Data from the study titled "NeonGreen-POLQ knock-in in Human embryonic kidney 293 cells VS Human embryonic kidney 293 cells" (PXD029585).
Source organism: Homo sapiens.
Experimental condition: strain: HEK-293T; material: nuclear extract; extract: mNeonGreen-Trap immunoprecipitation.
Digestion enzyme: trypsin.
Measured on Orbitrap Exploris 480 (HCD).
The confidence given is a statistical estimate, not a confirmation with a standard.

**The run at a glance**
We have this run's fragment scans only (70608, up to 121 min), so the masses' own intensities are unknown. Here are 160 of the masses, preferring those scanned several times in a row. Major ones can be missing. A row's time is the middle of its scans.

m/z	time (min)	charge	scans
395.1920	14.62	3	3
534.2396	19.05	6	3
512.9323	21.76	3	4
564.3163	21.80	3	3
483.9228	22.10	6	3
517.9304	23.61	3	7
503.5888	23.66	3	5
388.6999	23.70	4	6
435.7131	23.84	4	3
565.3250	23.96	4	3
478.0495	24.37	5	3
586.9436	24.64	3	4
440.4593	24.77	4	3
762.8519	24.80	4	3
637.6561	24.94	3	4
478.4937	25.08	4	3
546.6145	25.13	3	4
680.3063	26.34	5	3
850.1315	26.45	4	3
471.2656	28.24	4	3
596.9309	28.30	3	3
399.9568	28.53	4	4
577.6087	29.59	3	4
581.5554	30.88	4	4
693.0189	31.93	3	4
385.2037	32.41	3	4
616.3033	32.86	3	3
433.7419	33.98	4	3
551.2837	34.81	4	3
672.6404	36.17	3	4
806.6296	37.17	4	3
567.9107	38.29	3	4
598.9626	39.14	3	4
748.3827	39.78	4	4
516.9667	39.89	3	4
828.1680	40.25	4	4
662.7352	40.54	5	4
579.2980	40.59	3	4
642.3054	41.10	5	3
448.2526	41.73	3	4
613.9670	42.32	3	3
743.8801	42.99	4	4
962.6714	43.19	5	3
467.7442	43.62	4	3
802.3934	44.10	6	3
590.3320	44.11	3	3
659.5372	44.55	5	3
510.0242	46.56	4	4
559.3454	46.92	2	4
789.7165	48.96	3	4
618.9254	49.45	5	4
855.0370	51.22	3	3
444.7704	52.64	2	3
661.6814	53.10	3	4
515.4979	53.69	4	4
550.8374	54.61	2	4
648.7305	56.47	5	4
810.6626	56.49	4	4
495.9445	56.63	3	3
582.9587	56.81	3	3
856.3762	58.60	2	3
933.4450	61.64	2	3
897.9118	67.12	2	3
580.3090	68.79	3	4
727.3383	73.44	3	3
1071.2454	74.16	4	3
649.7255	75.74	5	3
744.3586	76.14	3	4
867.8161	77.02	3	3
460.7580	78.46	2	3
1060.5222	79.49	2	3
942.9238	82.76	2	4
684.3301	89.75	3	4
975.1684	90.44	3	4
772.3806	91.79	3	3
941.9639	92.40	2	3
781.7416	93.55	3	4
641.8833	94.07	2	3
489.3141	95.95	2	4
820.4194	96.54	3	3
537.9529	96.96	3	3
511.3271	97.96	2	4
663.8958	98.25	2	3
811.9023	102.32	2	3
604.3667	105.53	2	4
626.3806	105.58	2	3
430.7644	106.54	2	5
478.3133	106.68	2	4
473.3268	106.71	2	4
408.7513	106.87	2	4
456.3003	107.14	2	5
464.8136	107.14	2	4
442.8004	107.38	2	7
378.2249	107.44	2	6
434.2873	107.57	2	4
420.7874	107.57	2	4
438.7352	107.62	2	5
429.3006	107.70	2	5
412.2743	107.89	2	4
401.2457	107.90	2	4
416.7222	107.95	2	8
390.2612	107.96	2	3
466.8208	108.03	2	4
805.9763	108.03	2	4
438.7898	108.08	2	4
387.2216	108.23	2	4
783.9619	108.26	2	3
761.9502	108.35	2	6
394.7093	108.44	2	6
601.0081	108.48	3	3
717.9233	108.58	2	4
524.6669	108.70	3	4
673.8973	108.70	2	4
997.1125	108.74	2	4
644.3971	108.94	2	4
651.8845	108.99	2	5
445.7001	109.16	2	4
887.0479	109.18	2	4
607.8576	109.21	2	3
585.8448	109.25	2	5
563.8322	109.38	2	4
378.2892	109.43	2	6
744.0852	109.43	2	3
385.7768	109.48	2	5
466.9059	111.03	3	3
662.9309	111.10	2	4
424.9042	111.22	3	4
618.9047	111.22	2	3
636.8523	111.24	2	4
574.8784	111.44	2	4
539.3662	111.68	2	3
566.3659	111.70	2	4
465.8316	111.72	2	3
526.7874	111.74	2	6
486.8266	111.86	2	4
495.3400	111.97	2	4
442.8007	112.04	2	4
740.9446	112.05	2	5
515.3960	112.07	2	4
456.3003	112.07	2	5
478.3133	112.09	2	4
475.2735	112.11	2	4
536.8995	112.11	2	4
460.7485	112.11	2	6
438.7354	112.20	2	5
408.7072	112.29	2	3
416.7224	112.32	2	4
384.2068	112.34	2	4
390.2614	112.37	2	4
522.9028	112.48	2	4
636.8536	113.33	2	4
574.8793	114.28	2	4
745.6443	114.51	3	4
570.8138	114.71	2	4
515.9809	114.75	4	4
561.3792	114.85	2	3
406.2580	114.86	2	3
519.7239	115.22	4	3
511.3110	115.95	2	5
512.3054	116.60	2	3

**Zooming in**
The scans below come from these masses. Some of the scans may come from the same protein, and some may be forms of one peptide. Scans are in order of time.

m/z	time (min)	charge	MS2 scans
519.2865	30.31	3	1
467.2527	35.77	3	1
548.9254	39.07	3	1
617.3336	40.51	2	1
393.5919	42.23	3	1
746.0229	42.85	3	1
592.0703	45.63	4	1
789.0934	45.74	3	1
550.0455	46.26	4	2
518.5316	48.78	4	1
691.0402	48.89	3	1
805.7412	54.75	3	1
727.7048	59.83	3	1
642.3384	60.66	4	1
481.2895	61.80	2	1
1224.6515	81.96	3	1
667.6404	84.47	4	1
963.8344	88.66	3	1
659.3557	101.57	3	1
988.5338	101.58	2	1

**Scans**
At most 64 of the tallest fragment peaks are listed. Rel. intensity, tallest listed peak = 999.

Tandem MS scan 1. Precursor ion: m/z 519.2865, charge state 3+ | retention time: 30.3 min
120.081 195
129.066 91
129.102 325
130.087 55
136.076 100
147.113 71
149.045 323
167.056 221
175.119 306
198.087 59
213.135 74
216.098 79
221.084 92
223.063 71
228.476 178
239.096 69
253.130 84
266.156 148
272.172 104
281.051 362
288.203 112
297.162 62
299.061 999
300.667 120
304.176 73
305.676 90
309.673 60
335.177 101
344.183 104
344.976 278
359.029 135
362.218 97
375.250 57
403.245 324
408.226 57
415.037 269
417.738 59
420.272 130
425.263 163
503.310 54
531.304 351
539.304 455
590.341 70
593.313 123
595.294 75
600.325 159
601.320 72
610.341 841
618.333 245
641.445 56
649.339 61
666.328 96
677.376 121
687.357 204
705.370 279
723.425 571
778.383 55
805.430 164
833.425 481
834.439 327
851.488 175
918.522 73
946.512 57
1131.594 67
Peaks accounted for: 175.119 y1 +R, 288.203 y2 +I, 425.263 y3 +H, 213.135 y3^2, 539.304 y4 +N, 610.341 y5 +A, 305.676 y5^2, 723.425 y6 +L, 362.218 y6^2, 851.488 y7 +Q, 304.176 b2 +RF, 403.245 b3 +V, 531.304 b4 +Q, 266.156 b4^2, 618.333 b5 +S, 309.673 b5^2, 705.370 b6 +S, 833.425 b7 +Q, 946.512 b8 +L, 1131.594 b10 +AN, 593.313 y5-NH3, 297.162 y5-NH3^2, 417.738 y7-NH3^2, 600.325 b5-H2O, 300.667 b5-H2O^2, 687.357 b6-H2O, 344.183 b6-H2O^2, 375.250 a3, 503.310 a4, 590.341 a5, 677.376 a6, 805.430 a7, 918.522 a8, 198.087 internal QS-H2O, 216.098 internal QS, 120.081 imm. F
Suggested sequence: RFVQSSQLANHIR
Reliability: confident

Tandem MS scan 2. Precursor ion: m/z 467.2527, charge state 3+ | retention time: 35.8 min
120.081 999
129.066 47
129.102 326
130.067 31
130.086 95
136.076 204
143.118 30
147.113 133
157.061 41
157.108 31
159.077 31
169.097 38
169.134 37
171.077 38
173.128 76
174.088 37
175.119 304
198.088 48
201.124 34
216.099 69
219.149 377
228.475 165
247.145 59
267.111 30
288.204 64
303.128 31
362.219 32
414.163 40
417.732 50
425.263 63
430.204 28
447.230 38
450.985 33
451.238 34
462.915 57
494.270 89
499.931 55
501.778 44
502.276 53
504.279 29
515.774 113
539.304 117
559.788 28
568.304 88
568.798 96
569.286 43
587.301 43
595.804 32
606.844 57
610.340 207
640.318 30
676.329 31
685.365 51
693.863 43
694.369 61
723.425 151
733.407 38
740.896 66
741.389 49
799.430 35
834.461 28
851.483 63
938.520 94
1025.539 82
Relative to scan 1, the neutral mass is about 156.10 Da lighter. Shared peaks include that scan's y1, y2, y3, y4, y5, y6, y6^2 and y7. Shifted by that mass: that scan's b3 to 247.145 (b2 here).
Peaks accounted for: 175.119 y1 +R, 288.204 y2 +I, 425.263 y3 +H, 539.304 y4 +N, 610.340 y5 +A, 723.425 y6 +L, 362.219 y6^2, 851.483 y7 +Q, 938.520 y8 +S, 1025.539 y9 +S, 247.145 b2 +FV, 157.108 y1-H2O, 834.461 y7-NH3, 417.732 y7-NH3^2, 504.279 y9-H2O^2, 568.304 y10-H2O^2, 568.798 y10-NH3^2, 219.149 a2, 198.088 internal QS-H2O, 216.099 internal QS, 303.128 internal QSS, 120.081 imm. F
Suggested sequence: FVQSSQLANHIR
Reliability: confident

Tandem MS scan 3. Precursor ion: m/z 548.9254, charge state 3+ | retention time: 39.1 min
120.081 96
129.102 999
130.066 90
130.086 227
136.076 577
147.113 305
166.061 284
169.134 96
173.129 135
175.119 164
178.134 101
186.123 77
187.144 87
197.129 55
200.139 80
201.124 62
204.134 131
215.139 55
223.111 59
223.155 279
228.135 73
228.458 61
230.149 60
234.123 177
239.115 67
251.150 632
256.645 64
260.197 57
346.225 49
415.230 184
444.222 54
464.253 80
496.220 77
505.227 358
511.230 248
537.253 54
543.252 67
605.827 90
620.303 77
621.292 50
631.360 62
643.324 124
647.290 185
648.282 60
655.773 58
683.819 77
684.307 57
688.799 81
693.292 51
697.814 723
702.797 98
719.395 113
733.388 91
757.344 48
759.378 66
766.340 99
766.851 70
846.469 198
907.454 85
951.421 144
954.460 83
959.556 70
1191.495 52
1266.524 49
Peaks accounted for: 175.119 y1 +R, 647.290 y12^2, 697.814 y13^2 +T, 766.340 y14^2 +H, 511.230 y14^3, 251.150 b2 +IH, 757.344 y14-H2O^2, 223.155 a2, 543.252 precursor-NH3^3, 120.081 imm. F
Suggested sequence: IHTGEKPFACPECGR
Reliability: fairly confident

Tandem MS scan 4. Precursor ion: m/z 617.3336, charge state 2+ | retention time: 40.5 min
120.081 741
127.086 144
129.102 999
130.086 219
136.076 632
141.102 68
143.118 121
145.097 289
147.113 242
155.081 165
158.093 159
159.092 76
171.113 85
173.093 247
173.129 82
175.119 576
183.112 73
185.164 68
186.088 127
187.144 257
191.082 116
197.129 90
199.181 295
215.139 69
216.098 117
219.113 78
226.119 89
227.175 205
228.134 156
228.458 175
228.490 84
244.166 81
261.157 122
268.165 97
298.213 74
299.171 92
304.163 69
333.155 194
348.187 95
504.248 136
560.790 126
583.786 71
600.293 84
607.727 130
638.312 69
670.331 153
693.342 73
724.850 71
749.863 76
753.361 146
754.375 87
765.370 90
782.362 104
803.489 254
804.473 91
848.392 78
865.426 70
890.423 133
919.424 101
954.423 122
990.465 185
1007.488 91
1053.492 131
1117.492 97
Peaks accounted for: 175.119 y1 +R, 304.163 y2 +E, 865.426 y6, 1007.488 y8 +AA, 504.248 y8^2, 560.790 y9^2 +L, 227.175 b2 +LL, 298.213 b3 +A, 158.093 y1-NH3, 848.392 y6-NH3, 919.424 y7-NH3, 990.465 y8-NH3, 199.181 a2, 120.081 imm. F
Suggested sequence: LLAAFEERER
Reliability: confident
Further peaks fit a co-eluting peptide: ATLNAFLYHM(ox)GQHSNK (3+), giving 147.113 y1, 173.093 b2, 261.157 y2, 348.187 y3, 670.331 y6, 954.423 y8, 1117.492 y9

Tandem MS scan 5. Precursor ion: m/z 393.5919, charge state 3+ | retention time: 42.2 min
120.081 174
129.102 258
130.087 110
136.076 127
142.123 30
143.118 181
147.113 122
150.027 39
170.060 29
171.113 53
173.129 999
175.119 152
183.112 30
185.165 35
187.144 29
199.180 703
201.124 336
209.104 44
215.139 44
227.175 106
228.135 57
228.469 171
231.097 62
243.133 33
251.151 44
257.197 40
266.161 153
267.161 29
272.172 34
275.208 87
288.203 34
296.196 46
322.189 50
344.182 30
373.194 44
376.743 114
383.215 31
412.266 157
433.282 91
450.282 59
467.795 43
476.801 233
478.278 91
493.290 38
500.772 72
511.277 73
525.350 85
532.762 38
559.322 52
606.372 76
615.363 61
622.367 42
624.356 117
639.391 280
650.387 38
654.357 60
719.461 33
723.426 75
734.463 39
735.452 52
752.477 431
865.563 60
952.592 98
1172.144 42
Peaks accounted for: 147.113 y1 +K, 275.208 y2 +K, 412.266 y3 +H, 525.350 y4 +L, 639.391 y5 +N, 752.477 y6 +L, 376.743 y6^2, 865.563 y7 +L, 433.282 y7^2, 952.592 y8 +S, 476.801 y8^2, 227.175 b2 +LI, 129.102 y1-H2O, 130.087 y1-NH3, 257.197 y2-H2O, 622.367 y5-NH3, 735.452 y6-NH3, 467.795 y8-H2O^2, 296.196 b3-H2O, 199.180 a2, 478.278 internal LNLH, 493.290 internal NLHK
Suggested sequence: LISLLNLHKK
Reliability: confident

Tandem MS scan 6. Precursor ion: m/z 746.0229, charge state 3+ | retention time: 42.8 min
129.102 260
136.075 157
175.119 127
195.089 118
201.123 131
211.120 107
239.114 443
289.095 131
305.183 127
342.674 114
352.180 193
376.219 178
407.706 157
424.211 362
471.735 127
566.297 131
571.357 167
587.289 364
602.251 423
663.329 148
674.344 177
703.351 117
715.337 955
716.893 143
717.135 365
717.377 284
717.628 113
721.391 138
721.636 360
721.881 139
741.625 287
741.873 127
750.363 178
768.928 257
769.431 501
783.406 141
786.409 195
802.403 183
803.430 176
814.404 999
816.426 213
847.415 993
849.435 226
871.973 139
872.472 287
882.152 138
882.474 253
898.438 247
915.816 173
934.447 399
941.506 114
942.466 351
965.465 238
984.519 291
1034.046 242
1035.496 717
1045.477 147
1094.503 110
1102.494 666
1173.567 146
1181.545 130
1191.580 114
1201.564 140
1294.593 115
Peaks accounted for: 305.183 y3 +TGK, 376.219 y4 +A, 663.329 y7 +SAE, 750.363 y8 +S, 847.415 y9 +P, 424.211 y9^2, 934.447 y10 +S, 1035.496 y11 +T, 1191.580 y13 +GV, 1294.593 y14 +C, 602.251 b5, 715.337 b6 +L, 814.404 b7 +V, 407.706 b7^2, 942.466 b8 +Q, 471.735 b8^2, 1045.477 b9 +C, 1102.494 b10 +G, 1201.564 b11 +V, 129.102 y1-H2O, 1173.567 y13-H2O, 587.289 y13-H2O^2, 786.409 a7, 201.123 internal VT, 289.095 internal QCG
Suggested sequence: RQDSDLVQCGVTSPSSAEATGK
Reliability: confident

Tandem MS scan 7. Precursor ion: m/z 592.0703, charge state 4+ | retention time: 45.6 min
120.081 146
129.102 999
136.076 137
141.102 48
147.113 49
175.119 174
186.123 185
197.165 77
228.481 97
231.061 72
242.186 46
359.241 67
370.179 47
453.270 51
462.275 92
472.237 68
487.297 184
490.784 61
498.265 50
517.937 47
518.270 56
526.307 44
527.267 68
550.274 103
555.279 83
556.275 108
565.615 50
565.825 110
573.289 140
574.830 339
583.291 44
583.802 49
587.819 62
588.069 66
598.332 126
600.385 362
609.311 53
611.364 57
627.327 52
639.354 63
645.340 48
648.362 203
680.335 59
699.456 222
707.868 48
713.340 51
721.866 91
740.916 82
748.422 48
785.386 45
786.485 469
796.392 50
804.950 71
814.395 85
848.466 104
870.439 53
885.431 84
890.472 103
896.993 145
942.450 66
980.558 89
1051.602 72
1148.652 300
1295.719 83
Peaks accounted for: 175.119 y1 +R, 359.241 y3 +LA, 487.297 y4 +Q, 600.385 y5 +I, 699.456 y6 +V, 786.485 y7 +S, 462.275 y8^2 +H, 980.558 y9 +G, 490.784 y9^2, 1051.602 y10 +A, 526.307 y10^2, 1148.652 y11 +P, 574.830 y11^2, 1295.719 y12 +F, 648.362 y12^2, 740.916 y14^2 +GK, 804.950 y16^2 +GA, 848.466 y17^2 +S, 896.993 y18^2 +P, 598.332 y18^3, 242.186 b2 +KL, 472.237 b4 +DD, 573.289 b5 +T, 814.395 b8 +PSG, 885.431 b9 +A, 942.450 b10 +G, 609.311 b12^2 +KF, 721.866 b15^2 +PAG, 527.267 b16^3 +H, 556.275 b17^3 +S, 453.270 y8-H2O^2, 565.825 y11-H2O^2, 639.354 y12-H2O^2, 555.279 b5-H2O, 370.179 b7-H2O^2, 796.392 b8-H2O, 587.819 precursor-NH3^4, 186.123 internal GK, 231.061 internal DD, 498.265 internal PSGAGK, 120.081 imm. F, 588.069 precursor-NH3^4 13C
Suggested sequence: KLDDTPSGAGKFPAGHSVIQLAR
Reliability: confident

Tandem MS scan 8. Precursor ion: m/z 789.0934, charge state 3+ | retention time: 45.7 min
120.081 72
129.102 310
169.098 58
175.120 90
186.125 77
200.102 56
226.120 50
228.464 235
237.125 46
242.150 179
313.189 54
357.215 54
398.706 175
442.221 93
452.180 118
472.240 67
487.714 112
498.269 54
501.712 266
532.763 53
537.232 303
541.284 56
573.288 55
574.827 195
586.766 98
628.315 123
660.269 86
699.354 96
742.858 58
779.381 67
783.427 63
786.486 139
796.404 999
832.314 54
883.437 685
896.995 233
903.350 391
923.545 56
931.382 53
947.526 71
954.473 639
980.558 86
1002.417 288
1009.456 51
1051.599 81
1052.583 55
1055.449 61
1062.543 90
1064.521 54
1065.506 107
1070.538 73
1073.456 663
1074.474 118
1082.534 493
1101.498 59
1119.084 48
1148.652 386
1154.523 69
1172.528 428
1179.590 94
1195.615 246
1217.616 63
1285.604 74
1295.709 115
Same neutral mass as scan 7, in a different charge state and at about the same time. Shared peaks include scan 7's y1, y7, y9, y10, y11, y11^2, y12 and y18^2.
Peaks accounted for: 175.120 y1 +R, 786.486 y7, 923.545 y8 +H, 980.558 y9 +G, 1051.599 y10 +A, 1148.652 y11 +P, 574.827 y11^2, 1295.709 y12 +F, 896.995 y18^2, 947.526 y19^2 +T, 1062.543 y21^2 +DD, 1119.084 y22^2 +L, 357.215 b3 +KLD, 472.240 b4 +D, 573.288 b5 +T, 1070.538 b11, 1217.616 b12 +F, 883.437 b18^2, 783.427 precursor-NH3^3, 226.120 internal PAG, 313.189 internal QLA, 498.269 internal PSGAGK, 120.081 imm. F
Suggested sequence: KLDDTPSGAGKFPAGHSVIQLAR
Reliability: confident

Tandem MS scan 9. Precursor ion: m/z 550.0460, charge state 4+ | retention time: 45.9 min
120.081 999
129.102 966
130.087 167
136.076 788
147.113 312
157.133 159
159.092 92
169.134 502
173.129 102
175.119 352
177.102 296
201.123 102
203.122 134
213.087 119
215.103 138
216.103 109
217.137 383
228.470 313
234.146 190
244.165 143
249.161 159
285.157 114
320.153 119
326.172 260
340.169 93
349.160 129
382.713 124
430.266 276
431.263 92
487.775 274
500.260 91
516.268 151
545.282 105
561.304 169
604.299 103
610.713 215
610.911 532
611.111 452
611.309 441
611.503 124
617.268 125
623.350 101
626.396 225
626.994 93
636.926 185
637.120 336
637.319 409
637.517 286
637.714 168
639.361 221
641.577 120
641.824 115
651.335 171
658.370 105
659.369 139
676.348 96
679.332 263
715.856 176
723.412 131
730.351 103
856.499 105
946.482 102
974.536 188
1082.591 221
Peaks accounted for: 147.113 y1 +K, 234.146 y2 +S, 430.266 y4 +PV, 974.536 y9, 487.775 y9^2, 561.304 y10^2 +F, 516.268 b5, 679.332 b6 +Y, 340.169 b6^2, 129.102 y1-H2O, 130.087 y1-NH3, 157.133 a2, 651.335 a6, 285.157 internal ING, 349.160 internal PNH, 545.282 internal PNHPV, 120.081 imm. F, 136.076 imm. Y
Suggested sequence: ALHHGYINGLFPNHPVPVSK
Reliability: fairly confident

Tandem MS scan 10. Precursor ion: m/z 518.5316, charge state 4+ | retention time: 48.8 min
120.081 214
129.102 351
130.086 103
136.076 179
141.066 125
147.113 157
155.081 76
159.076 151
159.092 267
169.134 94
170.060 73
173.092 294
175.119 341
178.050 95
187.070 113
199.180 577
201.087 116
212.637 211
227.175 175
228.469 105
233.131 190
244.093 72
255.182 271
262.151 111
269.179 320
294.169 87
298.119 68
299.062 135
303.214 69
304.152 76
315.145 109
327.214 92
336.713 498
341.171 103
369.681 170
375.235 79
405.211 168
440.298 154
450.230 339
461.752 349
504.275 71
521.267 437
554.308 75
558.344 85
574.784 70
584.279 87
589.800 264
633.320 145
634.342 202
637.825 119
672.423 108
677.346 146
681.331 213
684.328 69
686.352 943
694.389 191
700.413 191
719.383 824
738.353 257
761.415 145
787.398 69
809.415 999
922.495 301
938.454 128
Peaks accounted for: 175.119 y1 +R, 262.151 y2 +S, 450.230 y4 +ST, 521.267 y5 +A, 637.825 y12^2, 686.352 y13^2 +P, 504.275 y18^4, 327.214 b3 +GIR, 440.298 b4 +I, 269.179 b5^2 +P, 700.413 b6 +Y, 719.383 b13^2, 677.346 y13-H2O^2, 672.423 a6, 136.076 imm. Y
Suggested sequence: GIRIPYPGRSPQDLASTSR
Reliability: confident

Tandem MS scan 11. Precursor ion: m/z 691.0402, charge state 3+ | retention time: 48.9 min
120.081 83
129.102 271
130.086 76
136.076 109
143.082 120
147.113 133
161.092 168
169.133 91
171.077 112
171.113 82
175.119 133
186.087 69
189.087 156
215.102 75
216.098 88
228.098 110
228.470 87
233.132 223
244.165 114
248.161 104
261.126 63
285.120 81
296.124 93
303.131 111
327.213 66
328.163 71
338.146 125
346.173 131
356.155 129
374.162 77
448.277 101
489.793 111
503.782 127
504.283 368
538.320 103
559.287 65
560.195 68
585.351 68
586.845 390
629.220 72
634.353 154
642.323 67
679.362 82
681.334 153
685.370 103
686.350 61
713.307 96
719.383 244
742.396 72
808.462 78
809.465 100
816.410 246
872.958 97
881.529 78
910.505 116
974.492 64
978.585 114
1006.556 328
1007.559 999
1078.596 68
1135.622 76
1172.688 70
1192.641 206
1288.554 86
The same neutral mass as scan 10, in a different charge state and at about the same time. Shared peaks include scan 10's b3, b13^2, y1 and y13^2.
Peaks accounted for: 175.119 y1 +R, 634.353 y6, 974.492 y9 +PQD, 686.350 y13^2, 816.410 y15^2 +PY, 872.958 y16^2 +I, 171.113 b2 +GI, 327.213 b3 +R, 719.383 b13^2, 346.173 y3-NH3, 685.370 precursor-NH3^3, 136.076 imm. Y
Suggested sequence: GIRIPYPGRSPQDLASTSR
Reliability: fairly confident
Further peaks fit a co-eluting peptide: STGGAPTFNVTVTK (2+), giving 147.113 y1, 189.087 b2, 248.161 y2, 303.131 b4, 448.277 y4, 808.462 y7, 1006.556 y9

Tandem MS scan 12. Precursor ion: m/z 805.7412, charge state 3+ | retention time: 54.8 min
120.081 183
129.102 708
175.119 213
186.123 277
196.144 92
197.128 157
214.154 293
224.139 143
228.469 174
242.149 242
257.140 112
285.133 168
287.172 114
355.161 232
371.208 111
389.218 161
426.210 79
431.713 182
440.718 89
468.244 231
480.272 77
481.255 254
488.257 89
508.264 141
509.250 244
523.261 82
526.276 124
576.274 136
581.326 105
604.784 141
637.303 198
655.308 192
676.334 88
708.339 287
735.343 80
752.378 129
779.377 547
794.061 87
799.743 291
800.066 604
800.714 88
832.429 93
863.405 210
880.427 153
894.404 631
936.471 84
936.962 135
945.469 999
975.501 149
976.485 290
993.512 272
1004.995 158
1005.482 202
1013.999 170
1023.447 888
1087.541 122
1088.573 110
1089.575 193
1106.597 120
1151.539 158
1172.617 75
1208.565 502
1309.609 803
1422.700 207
Peaks accounted for: 175.119 y1 +R, 523.261 y4 +NYA, 637.303 y5 +N, 708.339 y6 +A, 779.377 y7 +A, 894.404 y8 +D, 1023.447 y9 +E, 1151.539 y10 +K, 576.274 y10^2, 1208.565 y11 +G, 604.784 y11^2, 1309.609 y12 +T, 655.308 y12^2, 1422.700 y13 +I, 832.429 y15^2 +QL, 945.469 y17^2 +PE, 1013.999 y18^2 +H, 676.334 y18^3, 1087.541 y19^2 +F, 242.149 b2 +QL, 389.218 b3 +F, 526.276 b4 +H, 752.378 b6 +PE, 880.427 b7 +Q, 440.718 b7^2, 993.512 b8 +L, 1106.597 b9 +I, 936.471 y17-H2O^2, 936.962 y17-NH3^2, 1004.995 y18-H2O^2, 1005.482 y18-NH3^2, 224.139 b2-H2O, 371.208 b3-H2O, 508.264 b4-H2O, 509.250 b4-NH3, 735.343 b6-NH3, 863.405 b7-NH3, 431.713 b7-H2O^2, 975.501 b8-H2O, 976.485 b8-NH3, 488.257 b8-H2O^2, 1089.575 b9-NH3, 214.154 a2, 800.066 precursor-NH3^3, 186.123 internal GK, 257.140 internal FH-CO, 285.133 internal FH, 287.172 internal TGK, 355.161 internal PEQ, 468.244 internal PEQL, 581.326 internal PEQLI, 120.081 imm. F
Suggested sequence: QLFHPEQLITGKEDAANNYAR
Reliability: confident

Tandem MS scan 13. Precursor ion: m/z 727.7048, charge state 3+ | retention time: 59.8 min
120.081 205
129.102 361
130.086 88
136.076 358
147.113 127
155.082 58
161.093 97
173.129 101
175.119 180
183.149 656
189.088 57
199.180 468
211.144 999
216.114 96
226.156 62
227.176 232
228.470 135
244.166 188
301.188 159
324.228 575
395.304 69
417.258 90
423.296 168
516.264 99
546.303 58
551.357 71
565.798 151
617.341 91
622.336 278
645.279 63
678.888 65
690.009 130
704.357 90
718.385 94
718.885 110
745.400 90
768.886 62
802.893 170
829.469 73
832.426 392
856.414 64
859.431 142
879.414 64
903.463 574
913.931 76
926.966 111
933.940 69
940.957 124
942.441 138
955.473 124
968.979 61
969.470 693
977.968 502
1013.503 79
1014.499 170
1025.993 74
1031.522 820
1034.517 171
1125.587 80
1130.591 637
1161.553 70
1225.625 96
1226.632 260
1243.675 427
Compared with scan 4, the neutral mass is about 947.44 Da heavier. The peaks in common include that scan's b2. Shifted by that mass, divided by the ion's charge: scan 4's y8^2 to 977.968 (y16^2 here), y9^2 to 1034.517 (y17^2 here).
Peaks accounted for: 147.113 y1 +K, 244.166 y2 +P, 301.188 y3 +G, 704.357 y11^2, 768.886 y12^2 +E, 942.441 y15^2 +AFE, 977.968 y16^2 +A, 1034.517 y17^2 +L, 690.009 y17^3, 227.176 b2 +LL, 802.893 b13^2, 859.431 b14^2 +L, 940.957 b15^2 +Y, 969.470 b16^2 +G, 129.102 y1-H2O, 130.086 y1-NH3, 226.156 y2-H2O, 933.940 y15-NH3^2, 968.979 y16-H2O^2, 1025.993 y17-NH3^2, 199.180 a2, 120.081 imm. F, 136.076 imm. Y
Suggested sequence: LLAAFEEREREMELYGPK
Reliability: confident

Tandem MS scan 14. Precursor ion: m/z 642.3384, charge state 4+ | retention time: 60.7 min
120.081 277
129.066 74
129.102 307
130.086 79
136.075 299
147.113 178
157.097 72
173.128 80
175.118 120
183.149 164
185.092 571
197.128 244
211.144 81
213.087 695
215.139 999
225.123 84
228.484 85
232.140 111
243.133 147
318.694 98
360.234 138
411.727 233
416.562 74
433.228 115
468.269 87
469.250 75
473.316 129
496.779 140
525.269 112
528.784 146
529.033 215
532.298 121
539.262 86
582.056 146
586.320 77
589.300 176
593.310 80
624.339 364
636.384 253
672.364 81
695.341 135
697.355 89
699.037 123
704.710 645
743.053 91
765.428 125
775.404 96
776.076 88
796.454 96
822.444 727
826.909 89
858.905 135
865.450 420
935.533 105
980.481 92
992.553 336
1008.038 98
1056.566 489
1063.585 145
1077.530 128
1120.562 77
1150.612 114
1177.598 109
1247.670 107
Peaks accounted for: 175.118 y1 +R, 232.140 y2 +G, 360.234 y3 +K, 473.316 y4 +L, 636.384 y5 +Y, 318.694 y5^2, 765.428 y6 +E, 822.444 y7 +G, 411.727 y7^2, 935.533 y8 +L, 468.269 y8^2, 992.553 y9 +G, 496.779 y9^2, 1063.585 y10 +A, 532.298 y10^2, 1150.612 y11 +S, 1247.670 y12 +P, 624.339 y12^2, 416.562 y12^3, 1008.038 y19^2, 672.364 y19^3, 1056.566 y20^2 +P, 704.710 y20^3, 743.053 y21^3 +D, 775.404 y22^3 +P, 243.133 b2 +EL, 225.123 b2-H2O, 215.139 a2, 129.066 internal AG, 157.097 internal PS-CO, 183.149 internal LP-CO, 185.092 internal PS, 211.144 internal LP, 213.087 internal PD, 469.250 internal PSQR, 136.075 imm. Y
Suggested sequence: ELPDPSQRPLGEPSAGLGEYLKGR
Reliability: confident

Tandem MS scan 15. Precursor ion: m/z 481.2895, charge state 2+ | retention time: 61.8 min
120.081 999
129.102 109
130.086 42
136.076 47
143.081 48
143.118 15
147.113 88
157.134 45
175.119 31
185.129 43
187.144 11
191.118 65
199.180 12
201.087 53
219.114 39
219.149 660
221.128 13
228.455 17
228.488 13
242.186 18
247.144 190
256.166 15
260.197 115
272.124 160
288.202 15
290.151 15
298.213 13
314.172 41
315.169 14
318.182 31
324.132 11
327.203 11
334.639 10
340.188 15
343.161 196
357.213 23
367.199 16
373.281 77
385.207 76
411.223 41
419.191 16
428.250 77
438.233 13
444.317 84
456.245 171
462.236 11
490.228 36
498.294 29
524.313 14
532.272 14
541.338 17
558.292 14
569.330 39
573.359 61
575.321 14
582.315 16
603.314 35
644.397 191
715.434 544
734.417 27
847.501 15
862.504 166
Peaks accounted for: 147.113 y1 +K, 260.197 y2 +L, 373.281 y3 +L, 444.317 y4 +A, 573.359 y5 +E, 644.397 y6 +A, 715.434 y7 +A, 862.504 y8 +F, 247.144 b2 +VF, 318.182 b3 +A, 129.102 y1-H2O, 130.086 y1-NH3, 242.186 y2-H2O, 219.149 a2, 143.081 internal AA, 157.134 internal AL-CO, 185.129 internal AL, 191.118 internal FA-CO, 201.087 internal AE, 219.114 internal FA, 272.124 internal AAE, 290.151 internal FAA, 298.213 internal ALL, 314.172 internal EAL, 343.161 internal AAEA, 385.207 internal AEAL, 419.191 internal FAAE, 120.081 imm. F
Suggested sequence: VFAAEALLK
Reliability: confident

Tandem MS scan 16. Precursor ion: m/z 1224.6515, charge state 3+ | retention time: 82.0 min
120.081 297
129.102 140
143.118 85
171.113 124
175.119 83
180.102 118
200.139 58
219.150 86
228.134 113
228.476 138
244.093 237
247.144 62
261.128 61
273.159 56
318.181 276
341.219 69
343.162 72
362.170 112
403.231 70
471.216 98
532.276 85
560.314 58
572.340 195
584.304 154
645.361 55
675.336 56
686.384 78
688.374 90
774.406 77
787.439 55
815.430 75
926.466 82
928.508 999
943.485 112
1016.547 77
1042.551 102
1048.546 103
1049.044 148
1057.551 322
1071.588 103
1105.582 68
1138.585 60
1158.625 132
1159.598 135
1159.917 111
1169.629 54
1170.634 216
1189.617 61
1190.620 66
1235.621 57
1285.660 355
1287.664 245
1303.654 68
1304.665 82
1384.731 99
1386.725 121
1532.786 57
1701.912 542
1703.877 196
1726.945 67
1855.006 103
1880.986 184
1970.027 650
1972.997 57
Peaks accounted for: 1169.629 y10, 171.113 b2 +AV, 318.181 b3 +F, 532.276 b5 +VD, 645.361 b6 +L, 774.406 b7 +E, 129.102 y1-H2O, 143.118 a2, 120.081 imm. F
Suggested sequence: AVFVDLEPTVIDEVRTGTYRQLFHPEQLITGK
Reliability: tentative

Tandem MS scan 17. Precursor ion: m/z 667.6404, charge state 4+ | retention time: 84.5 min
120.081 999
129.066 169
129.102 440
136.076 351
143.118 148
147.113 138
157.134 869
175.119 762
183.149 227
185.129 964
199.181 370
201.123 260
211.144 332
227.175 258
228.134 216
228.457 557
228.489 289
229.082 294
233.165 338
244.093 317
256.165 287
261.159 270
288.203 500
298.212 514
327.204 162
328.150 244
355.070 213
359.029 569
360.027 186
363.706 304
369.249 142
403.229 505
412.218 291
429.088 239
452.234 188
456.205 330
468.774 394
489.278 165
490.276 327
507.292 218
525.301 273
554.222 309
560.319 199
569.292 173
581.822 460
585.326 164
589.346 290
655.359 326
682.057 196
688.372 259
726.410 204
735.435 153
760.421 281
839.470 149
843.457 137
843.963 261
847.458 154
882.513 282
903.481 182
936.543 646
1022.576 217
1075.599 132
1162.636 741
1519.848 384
Peaks accounted for: 175.119 y1 +R, 490.276 y4 +FAP, 589.346 y5 +V, 726.410 y6 +H, 363.706 y6^2, 936.543 y8 +PL, 468.774 y8^2, 1162.636 y10 +PE, 581.822 y10^2, 655.359 y11^2 +F, 1519.848 y13 +PL, 760.421 y13^2, 507.292 y13^3, 1022.576 y18^2, 682.057 y18^3, 185.129 b2 +AI, 298.212 b3 +I, 157.134 a2, 183.149 internal LP-CO, 199.181 internal II-CO, 211.144 internal LP, 227.175 internal II, 233.165 internal LF-CO, 256.165 internal LAA, 261.159 internal LF, 327.204 internal LAAA, 369.249 internal ILAA, 412.218 internal PGEK, 525.301 internal PGEKL, 120.081 imm. F
Suggested sequence: AIILAAAPGEKLPLFPEPLHVFAPR
Reliability: fairly confident

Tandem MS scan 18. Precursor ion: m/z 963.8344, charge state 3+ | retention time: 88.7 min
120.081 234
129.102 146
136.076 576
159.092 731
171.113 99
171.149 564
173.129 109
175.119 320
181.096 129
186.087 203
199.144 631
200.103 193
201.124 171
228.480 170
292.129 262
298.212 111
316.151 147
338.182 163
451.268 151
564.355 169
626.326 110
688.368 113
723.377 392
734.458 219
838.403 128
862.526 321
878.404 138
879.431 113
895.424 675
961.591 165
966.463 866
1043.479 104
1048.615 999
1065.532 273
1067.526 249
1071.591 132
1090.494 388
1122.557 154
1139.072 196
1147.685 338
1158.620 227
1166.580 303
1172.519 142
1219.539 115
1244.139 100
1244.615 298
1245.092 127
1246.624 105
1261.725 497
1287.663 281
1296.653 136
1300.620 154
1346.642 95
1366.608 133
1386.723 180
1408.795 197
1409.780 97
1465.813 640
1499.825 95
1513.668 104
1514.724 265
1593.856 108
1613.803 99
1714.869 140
Peaks accounted for: 626.326 y5, 1043.479 y9, 1172.519 y10 +E, 1300.620 y11 +K, 1514.724 y13 +TI, 1613.803 y14 +V, 1714.869 y15 +T, 1139.072 y20^2, 1296.653 y23^2 +TDV, 199.144 b2 +VV, 298.212 b3 +V, 129.102 y1-H2O, 1287.663 y23-H2O^2, 1386.723 y25-H2O^2, 1158.620 b11-NH3, 171.149 a2, 316.151 internal VTD, 120.081 imm. F
Suggested sequence: VVVTDVTSNFLTVTIKESNTDQGFFK
Reliability: fairly confident
Further peaks fit a co-eluting peptide: GLYQGFNVSVQGIIIYR (2+), giving 171.113 b2, 175.119 y1, 338.182 y2, 451.268 y3, 734.458 y6, 879.431 b8, 966.463 b9, 1048.615 y9, 1065.532 b10, 1147.685 y10, 1261.725 y11, 1408.795 y12, 1465.813 y13

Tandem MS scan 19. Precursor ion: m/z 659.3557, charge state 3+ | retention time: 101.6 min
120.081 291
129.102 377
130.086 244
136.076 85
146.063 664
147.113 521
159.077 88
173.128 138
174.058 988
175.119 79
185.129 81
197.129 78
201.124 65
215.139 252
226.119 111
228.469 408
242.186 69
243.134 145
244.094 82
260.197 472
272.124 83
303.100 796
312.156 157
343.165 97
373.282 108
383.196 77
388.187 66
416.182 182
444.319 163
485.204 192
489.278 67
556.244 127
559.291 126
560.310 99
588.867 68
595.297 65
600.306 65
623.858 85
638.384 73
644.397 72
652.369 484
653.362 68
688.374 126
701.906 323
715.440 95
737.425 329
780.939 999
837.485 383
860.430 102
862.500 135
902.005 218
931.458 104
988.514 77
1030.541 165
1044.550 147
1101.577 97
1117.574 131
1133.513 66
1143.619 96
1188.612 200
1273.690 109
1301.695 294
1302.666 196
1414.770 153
Relative to scan 15, the neutral mass is about 1014.48 Da heavier. The peaks in common include scan 15's y1, y2, y3, y4, y6, y7 and y8.
Peaks accounted for: 147.113 y1 +K, 260.197 y2 +L, 373.282 y3 +L, 444.319 y4 +A, 644.397 y6 +AE, 715.440 y7 +A, 862.500 y8 +F, 623.858 y11^2 +ERV, 652.369 y12^2 +G, 701.906 y13^2 +V, 737.425 y14^2 +A, 780.939 y15^2 +S, 837.485 y16^2 +L, 902.005 y17^2 +E, 174.058 b1 +(ac)-M, 303.100 b2 +E, 416.182 b3 +L, 129.102 y1-H2O, 130.086 y1-NH3, 242.186 y2-H2O, 485.204 b4-H2O, 556.244 b5-H2O, 146.063 a1, 388.187 a3, 159.077 internal SA, 173.128 internal LS-CO, 185.129 internal AL, 201.124 internal LS, 215.139 internal EL-CO, 243.134 internal EL, 272.124 internal AAE, 120.081 imm. F
Suggested sequence: (ac)-MELSAVGERVFAAEALLK
Reliability: confident

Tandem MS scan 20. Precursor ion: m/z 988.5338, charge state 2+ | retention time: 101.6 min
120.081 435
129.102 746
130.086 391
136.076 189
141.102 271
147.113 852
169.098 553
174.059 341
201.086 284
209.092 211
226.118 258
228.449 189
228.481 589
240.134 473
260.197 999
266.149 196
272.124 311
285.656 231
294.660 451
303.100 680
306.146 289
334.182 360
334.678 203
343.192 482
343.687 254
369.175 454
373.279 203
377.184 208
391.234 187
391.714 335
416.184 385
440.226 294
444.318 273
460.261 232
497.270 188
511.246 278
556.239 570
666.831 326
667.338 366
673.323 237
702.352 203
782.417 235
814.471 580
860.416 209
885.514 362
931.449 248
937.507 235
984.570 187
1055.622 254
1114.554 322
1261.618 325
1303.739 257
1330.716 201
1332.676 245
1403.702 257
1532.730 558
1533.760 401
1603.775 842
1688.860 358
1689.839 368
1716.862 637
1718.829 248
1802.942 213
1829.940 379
The same neutral mass as scan 19, at another charge and at about the same time. Recurring here: scan 19's b1, b2, b3, y1, y2, y3 and y4.
Peaks accounted for: 147.113 y1 +K, 260.197 y2 +L, 373.279 y3 +L, 444.318 y4 +A, 1303.739 y12, 174.059 b1 +(ac)-M, 303.100 b2 +E, 416.184 b3 +L, 673.323 b6 +SAV, 1114.554 b10, 1261.618 b11 +F, 1332.676 b12 +A, 666.831 b12^2, 1403.702 b13 +A, 702.352 b13^2, 1532.730 b14 +E, 1603.775 b15 +A, 1716.862 b16 +L, 1829.940 b17 +L, 129.102 y1-H2O, 130.086 y1-NH3, 556.239 b5-H2O, 1688.860 a16, 201.086 internal AE, 272.124 internal AAE, 120.081 imm. F, 667.338 b12^2 13C
Suggested sequence: (ac)-MELSAVGERVFAAEALLK
Reliability: confident

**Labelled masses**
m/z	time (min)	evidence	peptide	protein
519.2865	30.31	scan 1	RFVQSSQLANHIR	ZBTB17
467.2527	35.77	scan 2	FVQSSQLANHIR	ZBTB17
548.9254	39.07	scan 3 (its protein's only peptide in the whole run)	IHTGEKPFACPECGR	ZNF672 (rests on one peptide)
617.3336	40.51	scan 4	LLAAFEERER	CBX8
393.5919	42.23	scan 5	LISLLNLHKK	ZBTB17
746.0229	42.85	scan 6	RQDSDLVQCGVTSPSSAEATGK	CBX8
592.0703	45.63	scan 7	KLDDTPSGAGKFPAGHSVIQLAR	CBX8
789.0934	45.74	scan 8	KLDDTPSGAGKFPAGHSVIQLAR	CBX8
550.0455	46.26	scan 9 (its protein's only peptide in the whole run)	ALHHGYINGLFPNHPVPVSK	SPATA24 (rests on one peptide)
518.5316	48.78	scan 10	GIRIPYPGRSPQDLASTSR	CBX8
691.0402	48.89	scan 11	GIRIPYPGRSPQDLASTSR	CBX8
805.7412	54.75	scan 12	QLFHPEQLITGKEDAANNYAR	TUBA1B (or a close relative)
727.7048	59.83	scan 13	LLAAFEEREREMELYGPK	CBX8
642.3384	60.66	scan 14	ELPDPSQRPLGEPSAGLGEYLKGR	CBX8
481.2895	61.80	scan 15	VFAAEALLK	CBX8
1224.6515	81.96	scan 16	AVFVDLEPTVIDEVRTGTYRQLFHPEQLITGK (uncertain)	TUBA1B (or a close relative), if the peptide is right
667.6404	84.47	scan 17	AIILAAAPGEKLPLFPEPLHVFAPR	DNMT1
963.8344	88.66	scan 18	VVVTDVTSNFLTVTIKESNTDQGFFK	CBX8
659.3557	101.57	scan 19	(ac)-MELSAVGERVFAAEALLK	CBX8
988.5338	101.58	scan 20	(ac)-MELSAVGERVFAAEALLK	CBX8

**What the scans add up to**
- Scans 1, 2 and 5: 3 peptides of Zinc finger and BTB domain-containing protein 17 (ZBTB17, Q13105). These scans cover residues 373-382 and 566-578 of its 803 residues.
- Scans 4, 6, 7, 8, 10, 11, 13, 14, 15, 18, 19 and 20: 9 peptides of Chromobox protein homolog 8 (CBX8, Q9HC52). These scans cover residues 1-18, 53-70, 101-119, 206-274 and 361-386 of its 389 residues.